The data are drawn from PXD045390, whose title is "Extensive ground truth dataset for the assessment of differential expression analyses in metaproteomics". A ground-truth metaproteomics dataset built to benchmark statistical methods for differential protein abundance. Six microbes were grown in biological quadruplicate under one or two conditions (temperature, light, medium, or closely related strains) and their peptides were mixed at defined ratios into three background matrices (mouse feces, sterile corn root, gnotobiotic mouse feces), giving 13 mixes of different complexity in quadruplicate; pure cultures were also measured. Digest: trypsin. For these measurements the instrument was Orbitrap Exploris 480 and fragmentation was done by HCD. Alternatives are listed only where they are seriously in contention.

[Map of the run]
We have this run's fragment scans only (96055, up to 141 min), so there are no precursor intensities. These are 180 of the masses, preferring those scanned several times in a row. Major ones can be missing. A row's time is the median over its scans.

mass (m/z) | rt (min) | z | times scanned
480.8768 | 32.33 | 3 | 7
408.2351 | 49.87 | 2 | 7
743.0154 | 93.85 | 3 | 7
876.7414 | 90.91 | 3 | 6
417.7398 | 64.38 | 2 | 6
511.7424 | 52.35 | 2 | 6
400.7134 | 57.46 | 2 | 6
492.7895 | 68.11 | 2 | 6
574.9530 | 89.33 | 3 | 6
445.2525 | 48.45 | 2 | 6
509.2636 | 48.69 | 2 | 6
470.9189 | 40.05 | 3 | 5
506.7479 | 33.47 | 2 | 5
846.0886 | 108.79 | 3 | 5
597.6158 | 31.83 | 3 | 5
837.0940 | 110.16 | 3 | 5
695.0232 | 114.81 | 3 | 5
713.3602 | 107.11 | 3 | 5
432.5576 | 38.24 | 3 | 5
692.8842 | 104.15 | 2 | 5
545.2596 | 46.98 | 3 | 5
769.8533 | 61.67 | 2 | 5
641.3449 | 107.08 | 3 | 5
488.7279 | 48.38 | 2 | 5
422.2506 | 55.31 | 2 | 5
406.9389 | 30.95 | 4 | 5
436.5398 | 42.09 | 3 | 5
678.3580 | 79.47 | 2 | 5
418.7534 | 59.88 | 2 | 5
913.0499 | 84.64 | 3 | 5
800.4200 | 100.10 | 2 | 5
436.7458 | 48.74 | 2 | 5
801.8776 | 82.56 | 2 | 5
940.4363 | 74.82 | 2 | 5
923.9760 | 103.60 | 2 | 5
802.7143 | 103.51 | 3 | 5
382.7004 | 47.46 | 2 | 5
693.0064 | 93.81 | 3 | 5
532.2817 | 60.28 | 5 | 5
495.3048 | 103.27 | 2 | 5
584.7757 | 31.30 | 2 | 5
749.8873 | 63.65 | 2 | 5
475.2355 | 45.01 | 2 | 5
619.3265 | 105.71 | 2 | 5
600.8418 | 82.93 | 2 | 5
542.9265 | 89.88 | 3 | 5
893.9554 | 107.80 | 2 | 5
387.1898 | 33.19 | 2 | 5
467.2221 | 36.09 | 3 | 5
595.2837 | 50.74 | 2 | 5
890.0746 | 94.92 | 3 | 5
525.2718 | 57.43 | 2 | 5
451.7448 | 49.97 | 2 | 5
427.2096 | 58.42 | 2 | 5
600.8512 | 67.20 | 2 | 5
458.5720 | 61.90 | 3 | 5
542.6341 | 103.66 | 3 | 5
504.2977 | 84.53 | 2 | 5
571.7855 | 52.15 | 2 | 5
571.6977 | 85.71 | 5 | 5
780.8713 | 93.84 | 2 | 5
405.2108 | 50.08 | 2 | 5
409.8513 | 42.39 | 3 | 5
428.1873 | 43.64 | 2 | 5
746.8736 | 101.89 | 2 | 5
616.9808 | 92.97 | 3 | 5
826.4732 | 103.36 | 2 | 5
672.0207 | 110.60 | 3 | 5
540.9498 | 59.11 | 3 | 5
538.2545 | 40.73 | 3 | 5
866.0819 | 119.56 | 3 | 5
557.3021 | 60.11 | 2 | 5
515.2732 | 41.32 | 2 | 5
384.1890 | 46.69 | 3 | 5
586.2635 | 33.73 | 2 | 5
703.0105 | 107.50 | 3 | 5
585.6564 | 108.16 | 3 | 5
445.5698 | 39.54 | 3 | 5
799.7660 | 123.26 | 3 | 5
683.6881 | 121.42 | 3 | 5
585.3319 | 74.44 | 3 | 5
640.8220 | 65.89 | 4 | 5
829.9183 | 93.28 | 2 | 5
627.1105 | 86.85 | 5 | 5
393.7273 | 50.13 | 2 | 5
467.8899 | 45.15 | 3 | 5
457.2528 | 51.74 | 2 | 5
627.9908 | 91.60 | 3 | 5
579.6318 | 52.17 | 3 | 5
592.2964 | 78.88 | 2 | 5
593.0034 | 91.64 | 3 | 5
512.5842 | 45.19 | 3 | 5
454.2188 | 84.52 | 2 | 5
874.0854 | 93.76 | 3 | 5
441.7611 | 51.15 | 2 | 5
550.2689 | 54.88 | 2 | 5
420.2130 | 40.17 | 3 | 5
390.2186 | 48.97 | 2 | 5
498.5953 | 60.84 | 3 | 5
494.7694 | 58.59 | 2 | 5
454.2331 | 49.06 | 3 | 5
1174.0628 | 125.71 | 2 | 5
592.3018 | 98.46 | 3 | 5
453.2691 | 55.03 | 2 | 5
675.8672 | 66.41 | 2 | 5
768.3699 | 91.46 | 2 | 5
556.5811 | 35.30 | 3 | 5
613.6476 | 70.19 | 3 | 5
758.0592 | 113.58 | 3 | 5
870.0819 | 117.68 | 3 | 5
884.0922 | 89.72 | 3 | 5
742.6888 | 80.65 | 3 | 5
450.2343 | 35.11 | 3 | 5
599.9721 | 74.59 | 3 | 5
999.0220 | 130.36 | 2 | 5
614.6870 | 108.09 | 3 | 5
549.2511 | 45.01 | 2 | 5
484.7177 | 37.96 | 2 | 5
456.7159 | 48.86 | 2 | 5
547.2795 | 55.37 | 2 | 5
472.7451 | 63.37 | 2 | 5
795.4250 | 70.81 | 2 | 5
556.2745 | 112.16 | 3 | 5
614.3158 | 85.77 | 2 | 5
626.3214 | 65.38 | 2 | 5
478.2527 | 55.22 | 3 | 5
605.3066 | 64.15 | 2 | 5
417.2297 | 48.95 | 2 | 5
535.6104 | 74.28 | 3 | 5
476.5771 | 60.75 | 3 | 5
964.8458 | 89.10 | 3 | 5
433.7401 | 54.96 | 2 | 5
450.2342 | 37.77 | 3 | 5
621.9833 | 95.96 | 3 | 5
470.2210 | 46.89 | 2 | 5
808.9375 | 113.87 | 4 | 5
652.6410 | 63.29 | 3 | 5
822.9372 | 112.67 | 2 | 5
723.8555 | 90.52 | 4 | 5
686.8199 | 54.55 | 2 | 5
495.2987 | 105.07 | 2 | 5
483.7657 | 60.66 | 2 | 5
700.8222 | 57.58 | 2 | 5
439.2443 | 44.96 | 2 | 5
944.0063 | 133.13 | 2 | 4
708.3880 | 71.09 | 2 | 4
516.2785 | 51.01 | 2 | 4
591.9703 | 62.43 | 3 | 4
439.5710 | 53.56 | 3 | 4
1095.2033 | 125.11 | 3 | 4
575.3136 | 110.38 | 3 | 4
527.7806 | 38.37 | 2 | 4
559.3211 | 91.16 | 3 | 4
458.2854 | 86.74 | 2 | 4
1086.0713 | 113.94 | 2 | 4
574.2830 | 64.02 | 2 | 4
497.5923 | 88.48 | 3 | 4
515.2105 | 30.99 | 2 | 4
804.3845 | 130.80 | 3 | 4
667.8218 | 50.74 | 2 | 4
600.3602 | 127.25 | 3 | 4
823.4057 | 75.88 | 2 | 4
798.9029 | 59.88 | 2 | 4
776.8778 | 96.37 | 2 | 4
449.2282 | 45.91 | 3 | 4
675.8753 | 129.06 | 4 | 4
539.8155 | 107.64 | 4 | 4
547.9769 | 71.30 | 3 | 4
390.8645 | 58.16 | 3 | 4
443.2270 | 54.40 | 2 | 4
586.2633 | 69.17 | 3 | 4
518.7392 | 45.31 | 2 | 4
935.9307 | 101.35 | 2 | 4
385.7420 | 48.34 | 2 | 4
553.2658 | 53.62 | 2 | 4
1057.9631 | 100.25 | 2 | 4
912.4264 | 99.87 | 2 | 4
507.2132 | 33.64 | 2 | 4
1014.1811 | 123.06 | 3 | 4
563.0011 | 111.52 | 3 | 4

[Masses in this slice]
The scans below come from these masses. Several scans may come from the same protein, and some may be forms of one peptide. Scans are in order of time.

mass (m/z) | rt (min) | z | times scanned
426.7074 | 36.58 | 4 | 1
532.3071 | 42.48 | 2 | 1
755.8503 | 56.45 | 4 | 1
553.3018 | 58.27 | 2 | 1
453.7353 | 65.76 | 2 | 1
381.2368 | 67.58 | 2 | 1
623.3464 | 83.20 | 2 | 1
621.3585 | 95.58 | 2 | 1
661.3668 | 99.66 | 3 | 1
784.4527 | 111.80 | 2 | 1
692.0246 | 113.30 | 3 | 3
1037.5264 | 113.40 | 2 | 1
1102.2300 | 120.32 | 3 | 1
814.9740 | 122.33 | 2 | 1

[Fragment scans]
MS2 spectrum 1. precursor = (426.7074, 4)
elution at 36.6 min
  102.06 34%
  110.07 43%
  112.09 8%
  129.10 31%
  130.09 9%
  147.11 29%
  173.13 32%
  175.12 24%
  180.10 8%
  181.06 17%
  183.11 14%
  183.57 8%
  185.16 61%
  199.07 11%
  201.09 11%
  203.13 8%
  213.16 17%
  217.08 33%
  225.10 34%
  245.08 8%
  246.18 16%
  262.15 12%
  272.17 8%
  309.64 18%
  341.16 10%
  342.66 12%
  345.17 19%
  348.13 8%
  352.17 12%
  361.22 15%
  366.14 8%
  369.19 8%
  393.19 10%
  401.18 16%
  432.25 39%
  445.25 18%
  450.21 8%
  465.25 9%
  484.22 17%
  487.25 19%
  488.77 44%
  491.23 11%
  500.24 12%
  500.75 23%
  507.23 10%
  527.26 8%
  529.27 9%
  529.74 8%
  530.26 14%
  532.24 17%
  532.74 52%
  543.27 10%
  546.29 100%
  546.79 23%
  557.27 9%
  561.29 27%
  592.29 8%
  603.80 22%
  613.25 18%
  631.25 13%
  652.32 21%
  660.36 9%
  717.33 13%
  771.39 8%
Explained peaks: 147.11 [y1], 445.25 [y7^2+], 488.77 [y8^2+], 603.80 [y10^2+], 652.32 [y11^2+], 487.25 [y12^3+], 530.26 [y13^3+], 245.08 [b2], 401.18 [b3], 201.09 [b3^2+], 129.10 [y1-18], 130.09 [y1-17], 217.08 [a2], 369.19 [int. RPD], 102.06 [imm E], 112.09 [imm R-17]
Possible sequences:
1. DERPDDSFRGERPK	99%
From: Cold-shock DEAD-box protein A (ATP-dependent RNA helicase DEAD) (deaD, Q1MGD0, Rhizobium johnstonii)

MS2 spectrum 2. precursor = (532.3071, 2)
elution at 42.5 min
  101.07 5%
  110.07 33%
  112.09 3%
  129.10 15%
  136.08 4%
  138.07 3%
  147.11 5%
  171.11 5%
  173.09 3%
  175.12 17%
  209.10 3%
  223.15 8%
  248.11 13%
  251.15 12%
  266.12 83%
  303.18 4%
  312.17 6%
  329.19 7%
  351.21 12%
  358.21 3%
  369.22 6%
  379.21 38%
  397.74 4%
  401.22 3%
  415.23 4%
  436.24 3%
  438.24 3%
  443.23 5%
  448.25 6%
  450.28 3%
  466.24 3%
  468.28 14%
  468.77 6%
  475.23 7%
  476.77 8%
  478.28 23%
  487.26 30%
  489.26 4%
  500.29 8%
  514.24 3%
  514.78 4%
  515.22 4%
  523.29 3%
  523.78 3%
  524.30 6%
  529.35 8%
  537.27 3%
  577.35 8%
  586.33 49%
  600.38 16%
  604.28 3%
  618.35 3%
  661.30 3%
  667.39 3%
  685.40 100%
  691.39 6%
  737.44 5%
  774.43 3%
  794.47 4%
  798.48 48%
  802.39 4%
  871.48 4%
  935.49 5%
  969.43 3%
Explained peaks: 175.12 [y1], 329.19 [y3], 487.26 [y5], 586.33 [y6], 685.40 [y7], 798.48 [y8], 468.28 [y9^2+], 266.12 [b3], 379.21 [b4], 478.28 [b5], 577.35 [b6], 312.17 [y3-17], 667.39 [y7-18], 248.11 [b3-18], 871.48 [b10-18], 436.24 [b10-18^2+], 101.07 [a2], 351.21 [a4], 450.28 [a5], 209.10 [int. AH], 223.15 [int. HI-28], 251.15 [int. HI], 110.07 [imm H], 112.09 [imm R-17]
Possible sequences:
1. GAHIVVGTPGR	99%
From: Cold-shock DEAD-box protein A (ATP-dependent RNA helicase DEAD) (deaD, Q1MGD0, Rhizobium johnstonii)

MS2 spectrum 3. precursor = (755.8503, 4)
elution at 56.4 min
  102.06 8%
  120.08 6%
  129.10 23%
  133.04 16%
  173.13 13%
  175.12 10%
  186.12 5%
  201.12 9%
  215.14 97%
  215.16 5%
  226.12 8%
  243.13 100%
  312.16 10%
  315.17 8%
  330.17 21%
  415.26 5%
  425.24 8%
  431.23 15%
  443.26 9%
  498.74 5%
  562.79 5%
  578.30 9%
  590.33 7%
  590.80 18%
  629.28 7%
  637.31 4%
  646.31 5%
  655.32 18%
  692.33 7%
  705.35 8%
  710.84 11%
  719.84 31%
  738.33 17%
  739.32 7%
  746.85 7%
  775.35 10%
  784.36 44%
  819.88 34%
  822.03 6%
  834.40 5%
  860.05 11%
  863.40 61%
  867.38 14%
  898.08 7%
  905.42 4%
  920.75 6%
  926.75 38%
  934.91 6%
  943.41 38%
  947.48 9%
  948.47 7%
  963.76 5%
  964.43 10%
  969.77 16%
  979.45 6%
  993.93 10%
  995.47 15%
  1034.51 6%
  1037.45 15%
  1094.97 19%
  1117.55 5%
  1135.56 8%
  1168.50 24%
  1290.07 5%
Explained peaks: 175.12 [y1], 834.40 [y6], 947.48 [y7], 215.14 [b2], 330.17 [b3], 312.16 [b3-18], 102.06 [imm E], 120.08 [imm F], 133.04 [imm C(cam)]
Possible sequences:
1. TLDFTYDIERGAEGM(ox)PEMLDRLC(cam)DR isolated at M+1	35%

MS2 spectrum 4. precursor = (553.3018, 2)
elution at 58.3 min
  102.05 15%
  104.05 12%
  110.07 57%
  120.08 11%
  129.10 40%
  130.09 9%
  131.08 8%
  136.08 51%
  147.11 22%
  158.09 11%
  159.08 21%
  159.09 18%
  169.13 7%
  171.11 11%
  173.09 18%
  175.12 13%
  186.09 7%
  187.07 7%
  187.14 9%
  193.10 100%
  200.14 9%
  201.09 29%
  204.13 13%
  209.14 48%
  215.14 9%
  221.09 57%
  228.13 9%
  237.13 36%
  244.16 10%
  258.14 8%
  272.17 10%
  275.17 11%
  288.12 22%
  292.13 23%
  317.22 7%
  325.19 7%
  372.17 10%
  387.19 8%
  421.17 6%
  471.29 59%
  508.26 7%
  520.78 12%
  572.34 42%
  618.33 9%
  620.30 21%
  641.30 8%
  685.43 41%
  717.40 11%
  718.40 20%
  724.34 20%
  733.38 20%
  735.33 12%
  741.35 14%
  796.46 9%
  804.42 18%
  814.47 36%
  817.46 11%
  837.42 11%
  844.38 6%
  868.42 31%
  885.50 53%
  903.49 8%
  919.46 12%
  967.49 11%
Explained peaks: 147.11 [y1], 275.17 [y2], 471.29 [y4], 572.34 [y5], 685.43 [y6], 814.47 [y7], 885.50 [y8], 221.09 [b2], 292.13 [b3], 421.17 [b4], 129.10 [y1-18], 130.09 [y1-17], 258.14 [y2-17], 796.46 [y7-18], 193.10 [a2], 173.09 [int. AE-28], 187.14 [int. LT-28], 200.14 [int. VQ-28], 201.09 [int. AE], 215.14 [int. LT], 228.13 [int. VQ], 325.19 [int. PVQ], 102.05 [imm E], 136.08 [imm Y]
Possible sequences:
1. GYAELTPVQK	90%
From: Cold-shock DEAD-box protein A (ATP-dependent RNA helicase DEAD) (deaD, Q1MGD0, Rhizobium johnstonii)
Apparently also in the isolation window: TGEVVQVM(ox)PK (2+), giving 159.08 [b2], 244.16 [y2], 288.12 [b3], 387.19 [b4], 618.33 [y5], 717.40 [y6]

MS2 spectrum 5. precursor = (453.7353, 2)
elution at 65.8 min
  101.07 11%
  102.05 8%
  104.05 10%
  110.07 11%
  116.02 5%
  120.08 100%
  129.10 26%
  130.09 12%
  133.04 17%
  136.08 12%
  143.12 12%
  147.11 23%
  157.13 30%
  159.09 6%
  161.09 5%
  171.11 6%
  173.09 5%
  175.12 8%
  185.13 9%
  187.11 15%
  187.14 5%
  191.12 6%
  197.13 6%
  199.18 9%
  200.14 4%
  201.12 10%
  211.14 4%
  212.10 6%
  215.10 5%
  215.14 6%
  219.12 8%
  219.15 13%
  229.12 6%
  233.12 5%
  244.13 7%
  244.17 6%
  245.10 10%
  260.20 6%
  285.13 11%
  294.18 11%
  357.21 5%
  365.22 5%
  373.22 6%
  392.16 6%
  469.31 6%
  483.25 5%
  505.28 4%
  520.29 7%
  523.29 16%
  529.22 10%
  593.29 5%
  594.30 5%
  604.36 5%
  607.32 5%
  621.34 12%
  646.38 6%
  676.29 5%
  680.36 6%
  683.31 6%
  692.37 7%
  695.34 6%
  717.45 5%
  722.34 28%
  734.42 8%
Explained peaks: 147.11 [y1], 260.20 [y2], 607.32 [y5], 722.34 [y6], 185.13 [b2], 129.10 [y1-18], 130.09 [y1-17], 157.13 [a2], 102.05 [imm E], 104.05 [imm M]
Possible sequences:
1. ALDMSELK	80%
From: Cold-shock DEAD-box protein A (ATP-dependent RNA helicase DEAD) (deaD, Q1MGD0, Rhizobium johnstonii), if the peptide is right

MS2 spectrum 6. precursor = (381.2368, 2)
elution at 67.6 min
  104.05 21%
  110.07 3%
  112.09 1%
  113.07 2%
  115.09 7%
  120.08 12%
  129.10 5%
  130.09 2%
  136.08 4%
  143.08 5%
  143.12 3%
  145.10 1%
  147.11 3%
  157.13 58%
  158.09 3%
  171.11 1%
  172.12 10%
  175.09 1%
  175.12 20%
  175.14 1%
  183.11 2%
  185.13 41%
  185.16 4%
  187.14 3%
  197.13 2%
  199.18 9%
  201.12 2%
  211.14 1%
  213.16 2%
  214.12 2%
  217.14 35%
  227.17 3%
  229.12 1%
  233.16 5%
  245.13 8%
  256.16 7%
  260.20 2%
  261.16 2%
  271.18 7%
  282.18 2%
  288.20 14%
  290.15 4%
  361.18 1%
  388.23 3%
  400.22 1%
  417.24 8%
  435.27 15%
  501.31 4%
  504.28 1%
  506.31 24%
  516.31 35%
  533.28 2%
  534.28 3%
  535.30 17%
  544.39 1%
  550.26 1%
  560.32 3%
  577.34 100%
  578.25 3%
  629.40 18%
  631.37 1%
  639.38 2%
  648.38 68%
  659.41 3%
Explained peaks: 175.12 [y1], 288.20 [y2], 435.27 [y3], 506.31 [y4], 577.34 [y5], 648.38 [y6], 185.13 [b2], 256.16 [b3], 158.09 [y1-17], 271.18 [y2-17], 560.32 [y5-17], 157.13 [a2], 115.09 [int. AA-28], 143.08 [int. AA], 214.12 [int. AAA], 233.16 [int. FL-28], 261.16 [int. FL], 290.15 [int. AAF], 112.09 [imm R-17], 120.08 [imm F]
Possible sequences:
1. LAAAFLR	95%
From: Cold-shock DEAD-box protein A (ATP-dependent RNA helicase DEAD) (deaD, Q1MGD0, Rhizobium johnstonii)

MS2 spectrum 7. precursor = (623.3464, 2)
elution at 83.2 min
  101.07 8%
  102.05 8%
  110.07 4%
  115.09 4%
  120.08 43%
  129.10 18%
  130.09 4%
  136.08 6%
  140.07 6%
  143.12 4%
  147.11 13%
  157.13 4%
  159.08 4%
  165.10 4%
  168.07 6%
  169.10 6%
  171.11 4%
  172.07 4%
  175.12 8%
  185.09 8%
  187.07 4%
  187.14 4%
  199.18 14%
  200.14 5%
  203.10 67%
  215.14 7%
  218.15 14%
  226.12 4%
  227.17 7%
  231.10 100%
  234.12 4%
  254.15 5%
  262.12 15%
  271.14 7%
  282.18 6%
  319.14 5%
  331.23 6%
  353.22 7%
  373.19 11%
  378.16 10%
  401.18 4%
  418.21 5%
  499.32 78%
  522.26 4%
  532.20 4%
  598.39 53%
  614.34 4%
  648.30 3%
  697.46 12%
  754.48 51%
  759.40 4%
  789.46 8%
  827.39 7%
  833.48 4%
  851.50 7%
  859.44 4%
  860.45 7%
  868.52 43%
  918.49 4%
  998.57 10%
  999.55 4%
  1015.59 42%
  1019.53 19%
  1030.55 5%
Explained peaks: 147.11 [y1], 218.15 [y2], 331.23 [y3], 499.32 [y5], 598.39 [y6], 697.46 [y7], 754.48 [y8], 868.52 [y9], 1015.59 [y10], 231.10 [b2], 378.16 [b3], 648.30 [b6], 129.10 [y1-18], 130.09 [y1-17], 200.14 [y2-18], 851.50 [y9-17], 998.57 [y10-17], 532.20 [b5-17], 827.39 [b8-17], 203.10 [a2], 614.34 [precursor-18^2+], 169.10 [int. PA], 172.07 [int. NG], 234.12 [int. FN-28], 262.12 [int. FN], 271.14 [int. NGV], 282.18 [int. PAI], 319.14 [int. FNG], 353.22 [int. GVVP], 418.21 [int. FNGV], 102.05 [imm E], 120.08 [imm F]
Possible sequences:
1. TEFNGVVPAIAK	99%
From: Cold-shock DEAD-box protein A (ATP-dependent RNA helicase DEAD) (deaD, Q1MGD0, Rhizobium johnstonii)

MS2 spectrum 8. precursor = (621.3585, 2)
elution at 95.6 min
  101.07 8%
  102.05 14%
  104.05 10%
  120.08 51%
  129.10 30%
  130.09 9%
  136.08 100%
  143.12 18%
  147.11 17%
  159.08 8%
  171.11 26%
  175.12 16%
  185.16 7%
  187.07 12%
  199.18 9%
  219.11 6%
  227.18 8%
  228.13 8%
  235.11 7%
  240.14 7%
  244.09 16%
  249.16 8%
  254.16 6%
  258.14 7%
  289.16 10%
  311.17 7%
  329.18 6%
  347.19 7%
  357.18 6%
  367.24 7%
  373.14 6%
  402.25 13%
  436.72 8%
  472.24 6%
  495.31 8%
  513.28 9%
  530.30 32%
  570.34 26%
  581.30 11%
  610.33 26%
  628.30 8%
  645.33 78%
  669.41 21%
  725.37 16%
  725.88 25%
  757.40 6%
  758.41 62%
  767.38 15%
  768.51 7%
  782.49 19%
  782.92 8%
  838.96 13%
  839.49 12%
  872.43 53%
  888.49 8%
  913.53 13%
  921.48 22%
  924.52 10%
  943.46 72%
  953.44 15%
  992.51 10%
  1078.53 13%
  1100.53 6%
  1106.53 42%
Explained peaks: 175.12 [y1], 570.34 [y5], 669.41 [y6], 782.49 [y7], 913.53 [y8], 171.11 [b2], 258.14 [b3], 329.18 [b4], 240.14 [b3-18], 311.17 [b4-18], 143.12 [a2], 104.05 [imm M]
Possible sequences:
1. GISAMIVPLNAR	99%
From: Cold-shock DEAD-box protein A (ATP-dependent RNA helicase DEAD) (deaD, Q1MGD0, Rhizobium johnstonii)
Apparently also in the isolation window: RPIQDFDAYLDQLNR (3+), giving 254.16 [b2], 289.16 [y2], 367.24 [b3], 402.25 [y3], 495.31 [b4], 530.30 [y4], 610.33 [b5], 645.33 [y5], 757.40 [b6], 758.41 [y6], 872.43 [b7], 921.48 [y7], 943.46 [b8], 992.51 [y8], 1106.53 [b9]

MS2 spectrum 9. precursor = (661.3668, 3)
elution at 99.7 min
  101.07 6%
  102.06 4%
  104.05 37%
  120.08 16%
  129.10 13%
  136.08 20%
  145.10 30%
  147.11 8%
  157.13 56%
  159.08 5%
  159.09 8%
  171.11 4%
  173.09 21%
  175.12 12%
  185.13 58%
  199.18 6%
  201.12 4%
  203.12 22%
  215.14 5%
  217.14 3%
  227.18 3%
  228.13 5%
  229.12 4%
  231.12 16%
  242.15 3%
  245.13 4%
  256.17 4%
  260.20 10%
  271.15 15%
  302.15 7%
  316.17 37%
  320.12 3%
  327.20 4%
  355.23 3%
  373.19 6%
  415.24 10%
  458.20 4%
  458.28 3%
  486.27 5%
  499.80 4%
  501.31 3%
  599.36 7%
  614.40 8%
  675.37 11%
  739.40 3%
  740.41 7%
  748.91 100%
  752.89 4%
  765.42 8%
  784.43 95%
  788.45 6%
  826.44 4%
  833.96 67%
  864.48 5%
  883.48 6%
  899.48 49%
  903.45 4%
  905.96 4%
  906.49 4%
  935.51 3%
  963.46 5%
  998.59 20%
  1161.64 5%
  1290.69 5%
Explained peaks: 175.12 [y1], 501.31 [y4], 599.36 [y10^2+], 748.91 [y13^2+], 784.43 [y14^2+], 833.96 [y15^2+], 899.48 [y16^2+], 185.13 [b2], 316.17 [b3], 415.24 [b4], 486.27 [b5], 157.13 [a2], 458.28 [a5], 171.11 [int. VA], 199.18 [int. II-28], 203.12 [int. MV-28], 217.14 [int. LM-28], 227.18 [int. II], 228.13 [int. IN], 231.12 [int. MV], 245.13 [int. LM], 302.15 [int. MVA], 327.20 [int. INV], 102.06 [imm E], 104.05 [imm M]
Possible sequences:
1. ALMVAPSDRENAIINVLR	90%
From: Cold-shock DEAD-box protein A (ATP-dependent RNA helicase DEAD) (deaD, Q1MGD0, Rhizobium johnstonii)
Apparently also in the isolation window: TATGFDVEYPLIGDKDLK (3+), giving 147.11 [y1], 173.09 [b2], 260.20 [y2], 675.37 [y6], 788.45 [y7], 998.59 [y9], 1290.69 [y11]

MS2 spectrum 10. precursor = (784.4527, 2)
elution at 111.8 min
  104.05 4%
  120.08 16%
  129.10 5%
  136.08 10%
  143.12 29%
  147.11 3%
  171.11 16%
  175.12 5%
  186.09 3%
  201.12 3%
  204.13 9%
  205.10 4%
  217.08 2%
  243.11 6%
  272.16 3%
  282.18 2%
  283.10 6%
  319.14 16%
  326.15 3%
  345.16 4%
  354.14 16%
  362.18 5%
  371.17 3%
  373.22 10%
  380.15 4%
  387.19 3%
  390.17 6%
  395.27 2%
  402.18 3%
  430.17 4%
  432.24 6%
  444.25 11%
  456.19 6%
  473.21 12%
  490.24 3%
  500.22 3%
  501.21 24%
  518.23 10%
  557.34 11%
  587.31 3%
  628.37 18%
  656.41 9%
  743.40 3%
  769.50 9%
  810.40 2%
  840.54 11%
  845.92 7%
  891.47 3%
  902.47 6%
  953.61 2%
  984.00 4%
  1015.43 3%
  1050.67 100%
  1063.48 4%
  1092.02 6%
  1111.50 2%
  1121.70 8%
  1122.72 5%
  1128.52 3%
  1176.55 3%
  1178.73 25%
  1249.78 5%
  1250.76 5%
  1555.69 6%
Explained peaks: 175.12 [y1], 373.22 [y3], 444.25 [y4], 557.34 [y5], 656.41 [y6], 769.50 [y7], 840.54 [y8], 953.61 [y9], 1050.67 [y10], 1121.70 [y11], 1178.73 [y12], 1249.78 [y13], 205.10 [b2], 319.14 [b3], 390.17 [b4], 518.23 [b6], 430.17 [b5-17], 500.22 [b6-18], 501.21 [b6-17], 362.18 [a4], 490.24 [a6], 186.09 [int. NA], 243.11 [int. GNA], 282.18 [int. APL], 395.27 [int. PLAL], 120.08 [imm F]
Possible sequences:
1. FGNAGAPLALVIAPTR	50%
2. FGNAGAPLAIVIAPTR	50%
Leucine and isoleucine cannot be told apart here.
From: Cold-shock DEAD-box protein A (ATP-dependent RNA helicase DEAD) (deaD, Q1MGD0, Rhizobium johnstonii)

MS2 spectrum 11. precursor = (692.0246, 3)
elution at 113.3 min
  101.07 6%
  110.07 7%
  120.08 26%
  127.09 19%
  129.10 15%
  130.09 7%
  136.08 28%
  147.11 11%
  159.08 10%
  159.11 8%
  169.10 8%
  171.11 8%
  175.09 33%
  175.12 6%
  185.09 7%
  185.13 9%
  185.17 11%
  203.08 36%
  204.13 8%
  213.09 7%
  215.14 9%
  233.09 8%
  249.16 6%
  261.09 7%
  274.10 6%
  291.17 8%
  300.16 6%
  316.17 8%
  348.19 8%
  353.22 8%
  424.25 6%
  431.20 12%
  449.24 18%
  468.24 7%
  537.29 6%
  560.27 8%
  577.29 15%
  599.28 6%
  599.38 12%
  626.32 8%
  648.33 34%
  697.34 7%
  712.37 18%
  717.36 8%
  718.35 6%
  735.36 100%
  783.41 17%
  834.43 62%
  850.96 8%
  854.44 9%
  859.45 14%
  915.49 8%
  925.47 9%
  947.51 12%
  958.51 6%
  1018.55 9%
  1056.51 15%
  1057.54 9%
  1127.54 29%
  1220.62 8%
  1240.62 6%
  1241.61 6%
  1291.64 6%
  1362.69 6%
Explained peaks: 147.11 [y1], 204.13 [y2], 291.17 [y3], 348.19 [y4], 449.24 [y5], 577.29 [y6], 648.33 [y7], 735.36 [y8], 834.43 [y9], 947.51 [y10], 1018.55 [y11], 1220.62 [y13], 1291.64 [y14], 1362.69 [y15], 203.08 [b2], 316.17 [b3], 431.20 [b4], 712.37 [b7], 783.41 [b8], 854.44 [b9], 1056.51 [b11], 1127.54 [b12], 1240.62 [b13], 129.10 [y1-18], 130.09 [y1-17], 560.27 [y6-17], 717.36 [y8-18], 175.09 [a2], 159.08 [int. AS], 169.10 [int. PA], 185.09 [int. DP-28], 185.13 [int. AL], 213.09 [int. DP], 274.10 [int. ASD], 300.16 [int. DAL], 353.22 [int. PALA], 424.25 [int. PALAA], 101.07 [imm Q]
Possible sequences:
1. AMLDPALAASDALVSAQTGSGK	99%
From: Cold-shock DEAD-box protein A (ATP-dependent RNA helicase DEAD) (deaD, Q1MGD0, Rhizobium johnstonii)

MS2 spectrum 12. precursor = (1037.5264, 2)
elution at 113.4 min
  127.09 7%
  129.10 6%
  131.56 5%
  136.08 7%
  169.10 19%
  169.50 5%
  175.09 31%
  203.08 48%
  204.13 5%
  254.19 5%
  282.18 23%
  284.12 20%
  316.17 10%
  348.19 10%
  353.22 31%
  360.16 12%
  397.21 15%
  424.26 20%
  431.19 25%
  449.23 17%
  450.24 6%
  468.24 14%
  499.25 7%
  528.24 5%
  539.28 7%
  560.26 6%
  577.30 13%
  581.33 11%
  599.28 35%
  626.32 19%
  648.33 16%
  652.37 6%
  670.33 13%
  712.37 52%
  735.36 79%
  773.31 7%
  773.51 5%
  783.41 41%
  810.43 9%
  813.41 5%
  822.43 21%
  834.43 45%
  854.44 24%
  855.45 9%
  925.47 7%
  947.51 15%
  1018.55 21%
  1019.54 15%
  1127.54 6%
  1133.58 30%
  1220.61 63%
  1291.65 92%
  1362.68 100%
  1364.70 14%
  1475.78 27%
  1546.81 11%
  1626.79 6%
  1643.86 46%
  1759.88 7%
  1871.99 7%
Same neutral mass as scan 11, at another charge and at about the same time. Shared peaks include scan 11's y7, y8, y9, y10, y11, y13, y14 and y15.
Explained peaks: 204.13 [y2], 348.19 [y4], 449.23 [y5], 577.30 [y6], 648.33 [y7], 735.36 [y8], 834.43 [y9], 947.51 [y10], 1018.55 [y11], 1133.58 [y12], 1220.61 [y13], 1291.65 [y14], 1362.68 [y15], 1475.78 [y16], 1546.81 [y17], 1643.86 [y18], 822.43 [y18^2+], 1871.99 [y20], 203.08 [b2], 316.17 [b3], 431.19 [b4], 528.24 [b5], 599.28 [b6], 712.37 [b7], 783.41 [b8], 854.44 [b9], 1127.54 [b12], 129.10 [y1-18], 560.26 [y6-17], 813.41 [y18-18^2+], 175.09 [a2], 169.10 [int. PA], 282.18 [int. PAL], 284.12 [int. DPA], 353.22 [int. PALA], 360.16 [int. MLD], 397.21 [int. LDPA], 424.26 [int. PALAA]
Possible sequences:
1. AMLDPALAASDALVSAQTGSGK	99%
From: Cold-shock DEAD-box protein A (ATP-dependent RNA helicase DEAD) (deaD, Q1MGD0, Rhizobium johnstonii)

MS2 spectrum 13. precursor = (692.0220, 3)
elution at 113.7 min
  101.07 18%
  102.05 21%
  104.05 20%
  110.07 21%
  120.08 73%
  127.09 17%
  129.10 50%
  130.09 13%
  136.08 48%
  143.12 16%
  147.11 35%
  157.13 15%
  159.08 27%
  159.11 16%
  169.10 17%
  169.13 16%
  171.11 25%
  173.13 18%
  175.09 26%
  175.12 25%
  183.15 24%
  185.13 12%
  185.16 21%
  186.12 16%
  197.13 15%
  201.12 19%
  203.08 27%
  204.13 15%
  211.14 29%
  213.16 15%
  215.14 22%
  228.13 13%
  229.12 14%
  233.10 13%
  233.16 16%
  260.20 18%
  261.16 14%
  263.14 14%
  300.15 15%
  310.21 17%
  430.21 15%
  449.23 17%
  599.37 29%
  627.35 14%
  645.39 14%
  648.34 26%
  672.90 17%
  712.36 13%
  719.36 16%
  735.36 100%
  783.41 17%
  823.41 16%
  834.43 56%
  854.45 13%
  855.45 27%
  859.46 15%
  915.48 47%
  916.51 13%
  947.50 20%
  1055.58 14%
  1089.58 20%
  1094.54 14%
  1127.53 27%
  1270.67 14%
The same neutral mass as scan 12, at another charge and at about the same time. Shared peaks include that scan's b9, b12, y2, y5, y7, y8, y9 and y10.
Explained peaks: 147.11 [y1], 204.13 [y2], 449.23 [y5], 648.34 [y7], 735.36 [y8], 834.43 [y9], 947.50 [y10], 203.08 [b2], 712.36 [b7], 783.41 [b8], 854.45 [b9], 1127.53 [b12], 129.10 [y1-18], 130.09 [y1-17], 186.12 [y2-18], 175.09 [a2], 300.15 [int. DAL], 101.07 [imm Q], 104.05 [imm M]
Possible sequences:
1. AMLDPALAASDALVSAQTGSGK	99%
From: Cold-shock DEAD-box protein A (ATP-dependent RNA helicase DEAD) (deaD, Q1MGD0, Rhizobium johnstonii)

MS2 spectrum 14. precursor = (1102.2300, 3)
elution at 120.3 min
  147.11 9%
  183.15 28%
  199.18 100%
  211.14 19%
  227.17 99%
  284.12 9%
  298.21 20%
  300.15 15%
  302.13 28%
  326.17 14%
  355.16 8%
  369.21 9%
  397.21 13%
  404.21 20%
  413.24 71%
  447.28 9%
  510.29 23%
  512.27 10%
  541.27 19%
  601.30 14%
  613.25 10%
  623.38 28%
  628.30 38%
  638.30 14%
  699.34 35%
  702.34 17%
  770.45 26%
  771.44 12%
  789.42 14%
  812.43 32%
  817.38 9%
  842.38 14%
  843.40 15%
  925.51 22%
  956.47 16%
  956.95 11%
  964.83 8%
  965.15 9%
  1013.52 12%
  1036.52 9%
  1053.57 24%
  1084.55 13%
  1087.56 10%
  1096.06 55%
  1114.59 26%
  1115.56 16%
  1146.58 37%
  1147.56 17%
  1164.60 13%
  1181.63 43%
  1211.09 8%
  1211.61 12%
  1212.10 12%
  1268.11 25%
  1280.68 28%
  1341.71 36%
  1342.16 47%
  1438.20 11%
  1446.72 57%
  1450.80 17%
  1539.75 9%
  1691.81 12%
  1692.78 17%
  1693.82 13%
Explained peaks: 147.11 [y1], 404.21 [y4], 541.27 [y5], 628.30 [y6], 699.34 [y7], 812.43 [y8], 925.51 [y9], 1053.57 [y10], 1181.63 [y11], 1280.68 [y12], 1450.80 [y14], 1096.06 [y20^2+], 1146.58 [y21^2+], 1211.09 [y22^2+], 1268.11 [y23^2+], 1446.72 [y26^2+], 1539.75 [y28^2+], 227.17 [b2], 298.21 [b3], 413.24 [b4], 510.29 [b5], 623.38 [b6], 770.45 [b7], 1013.52 [b9], 1114.59 [b10], 1211.61 [b11], 1164.60 [y11-17], 1438.20 [y26-17^2+], 199.18 [a2], 183.15 [int. PI-28], 211.14 [int. PI], 284.12 [int. ADP], 300.15 [int. LAD], 326.17 [int. DPI], 355.16 [int. PQE], 397.21 [int. LADP], 601.30 [int. PIFNE], 702.34 [int. PIFNET]
Possible sequences:
1. LLADPIFNETPQEEEQGLVQQLLASHGAEK	99%
From: Cold-shock DEAD-box protein A (ATP-dependent RNA helicase DEAD) (deaD, Q1MGD0, Rhizobium johnstonii)

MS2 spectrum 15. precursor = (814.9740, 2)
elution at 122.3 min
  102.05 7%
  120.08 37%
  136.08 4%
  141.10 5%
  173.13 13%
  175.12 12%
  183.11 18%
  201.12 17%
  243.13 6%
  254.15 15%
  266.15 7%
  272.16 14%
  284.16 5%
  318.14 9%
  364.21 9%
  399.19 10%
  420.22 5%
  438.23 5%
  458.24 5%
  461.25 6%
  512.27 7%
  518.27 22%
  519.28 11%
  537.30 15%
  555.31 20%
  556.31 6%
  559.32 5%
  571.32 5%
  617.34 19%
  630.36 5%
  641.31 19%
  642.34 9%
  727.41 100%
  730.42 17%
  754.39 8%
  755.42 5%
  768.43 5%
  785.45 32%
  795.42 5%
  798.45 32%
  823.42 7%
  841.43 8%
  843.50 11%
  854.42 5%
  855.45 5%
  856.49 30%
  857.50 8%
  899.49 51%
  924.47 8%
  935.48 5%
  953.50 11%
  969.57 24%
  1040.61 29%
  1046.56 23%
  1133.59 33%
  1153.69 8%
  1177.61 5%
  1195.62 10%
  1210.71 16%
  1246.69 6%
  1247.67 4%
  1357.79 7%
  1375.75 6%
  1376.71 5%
Explained peaks: 175.12 [y1], 785.45 [y7], 856.49 [y8], 969.57 [y9], 1040.61 [y10], 1153.69 [y11], 1210.71 [y12], 1357.79 [y13], 201.12 [b2], 272.16 [b3], 768.43 [y7-17], 183.11 [b2-18], 254.15 [b3-18], 458.24 [b5-18], 571.32 [b6-18], 173.13 [a2], 102.05 [imm E], 120.08 [imm F]
Possible sequences:
1. TVAFGLALAPTLLEGR	99%
From: Cold-shock DEAD-box protein A (ATP-dependent RNA helicase DEAD) (deaD, Q1MGD0, Rhizobium johnstonii)
Apparently also in the isolation window: VTAPSVPSDVIEISFTAPAAELAR (3+), giving 555.31 [b6], 559.32 [y5], 630.36 [y6], 727.41 [y7], 798.45 [y8], 854.42 [b9], 899.49 [y9], 953.50 [b10], 1046.56 [y10], 1133.59 [y11], 1195.62 [b12]

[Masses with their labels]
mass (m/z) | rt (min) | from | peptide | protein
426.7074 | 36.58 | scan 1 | DERPDDSFRGERPK | deaD
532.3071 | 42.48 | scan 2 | GAHIVVGTPGR | deaD
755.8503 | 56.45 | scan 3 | TLDFTYDIERGAEGM(ox)PEMLDRLC(cam)DR isolated at M+1 (only a guess) | -
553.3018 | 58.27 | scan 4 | GYAELTPVQK | deaD
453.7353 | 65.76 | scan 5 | ALDMSELK (uncertain) | deaD, if the peptide is right
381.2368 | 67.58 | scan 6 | LAAAFLR | deaD
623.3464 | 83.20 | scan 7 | TEFNGVVPAIAK | deaD
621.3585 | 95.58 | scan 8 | GISAMIVPLNAR | deaD
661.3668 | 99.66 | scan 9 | ALMVAPSDRENAIINVLR | deaD
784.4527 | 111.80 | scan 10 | FGNAGAPLALVIAPTR (I or L uncertain) | deaD
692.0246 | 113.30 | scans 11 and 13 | AMLDPALAASDALVSAQTGSGK | deaD
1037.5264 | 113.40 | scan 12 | AMLDPALAASDALVSAQTGSGK | deaD
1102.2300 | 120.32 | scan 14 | LLADPIFNETPQEEEQGLVQQLLASHGAEK | deaD
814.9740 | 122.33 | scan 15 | TVAFGLALAPTLLEGR | deaD

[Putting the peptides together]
- Scans 1, 2, 4, 6, 7, 8, 9, 10, 11, 12, 13, 14 and 15: 11 peptides of Cold-shock DEAD-box protein A (ATP-dependent RNA helicase DEAD) (deaD, Q1MGD0, Rhizobium johnstonii). These scans cover residues 2-13, 19-66, 69-84, 124-134, 223-240, 342-353, 386-422 and 564-577 of its 651 residues. Scan 5 may belong here too.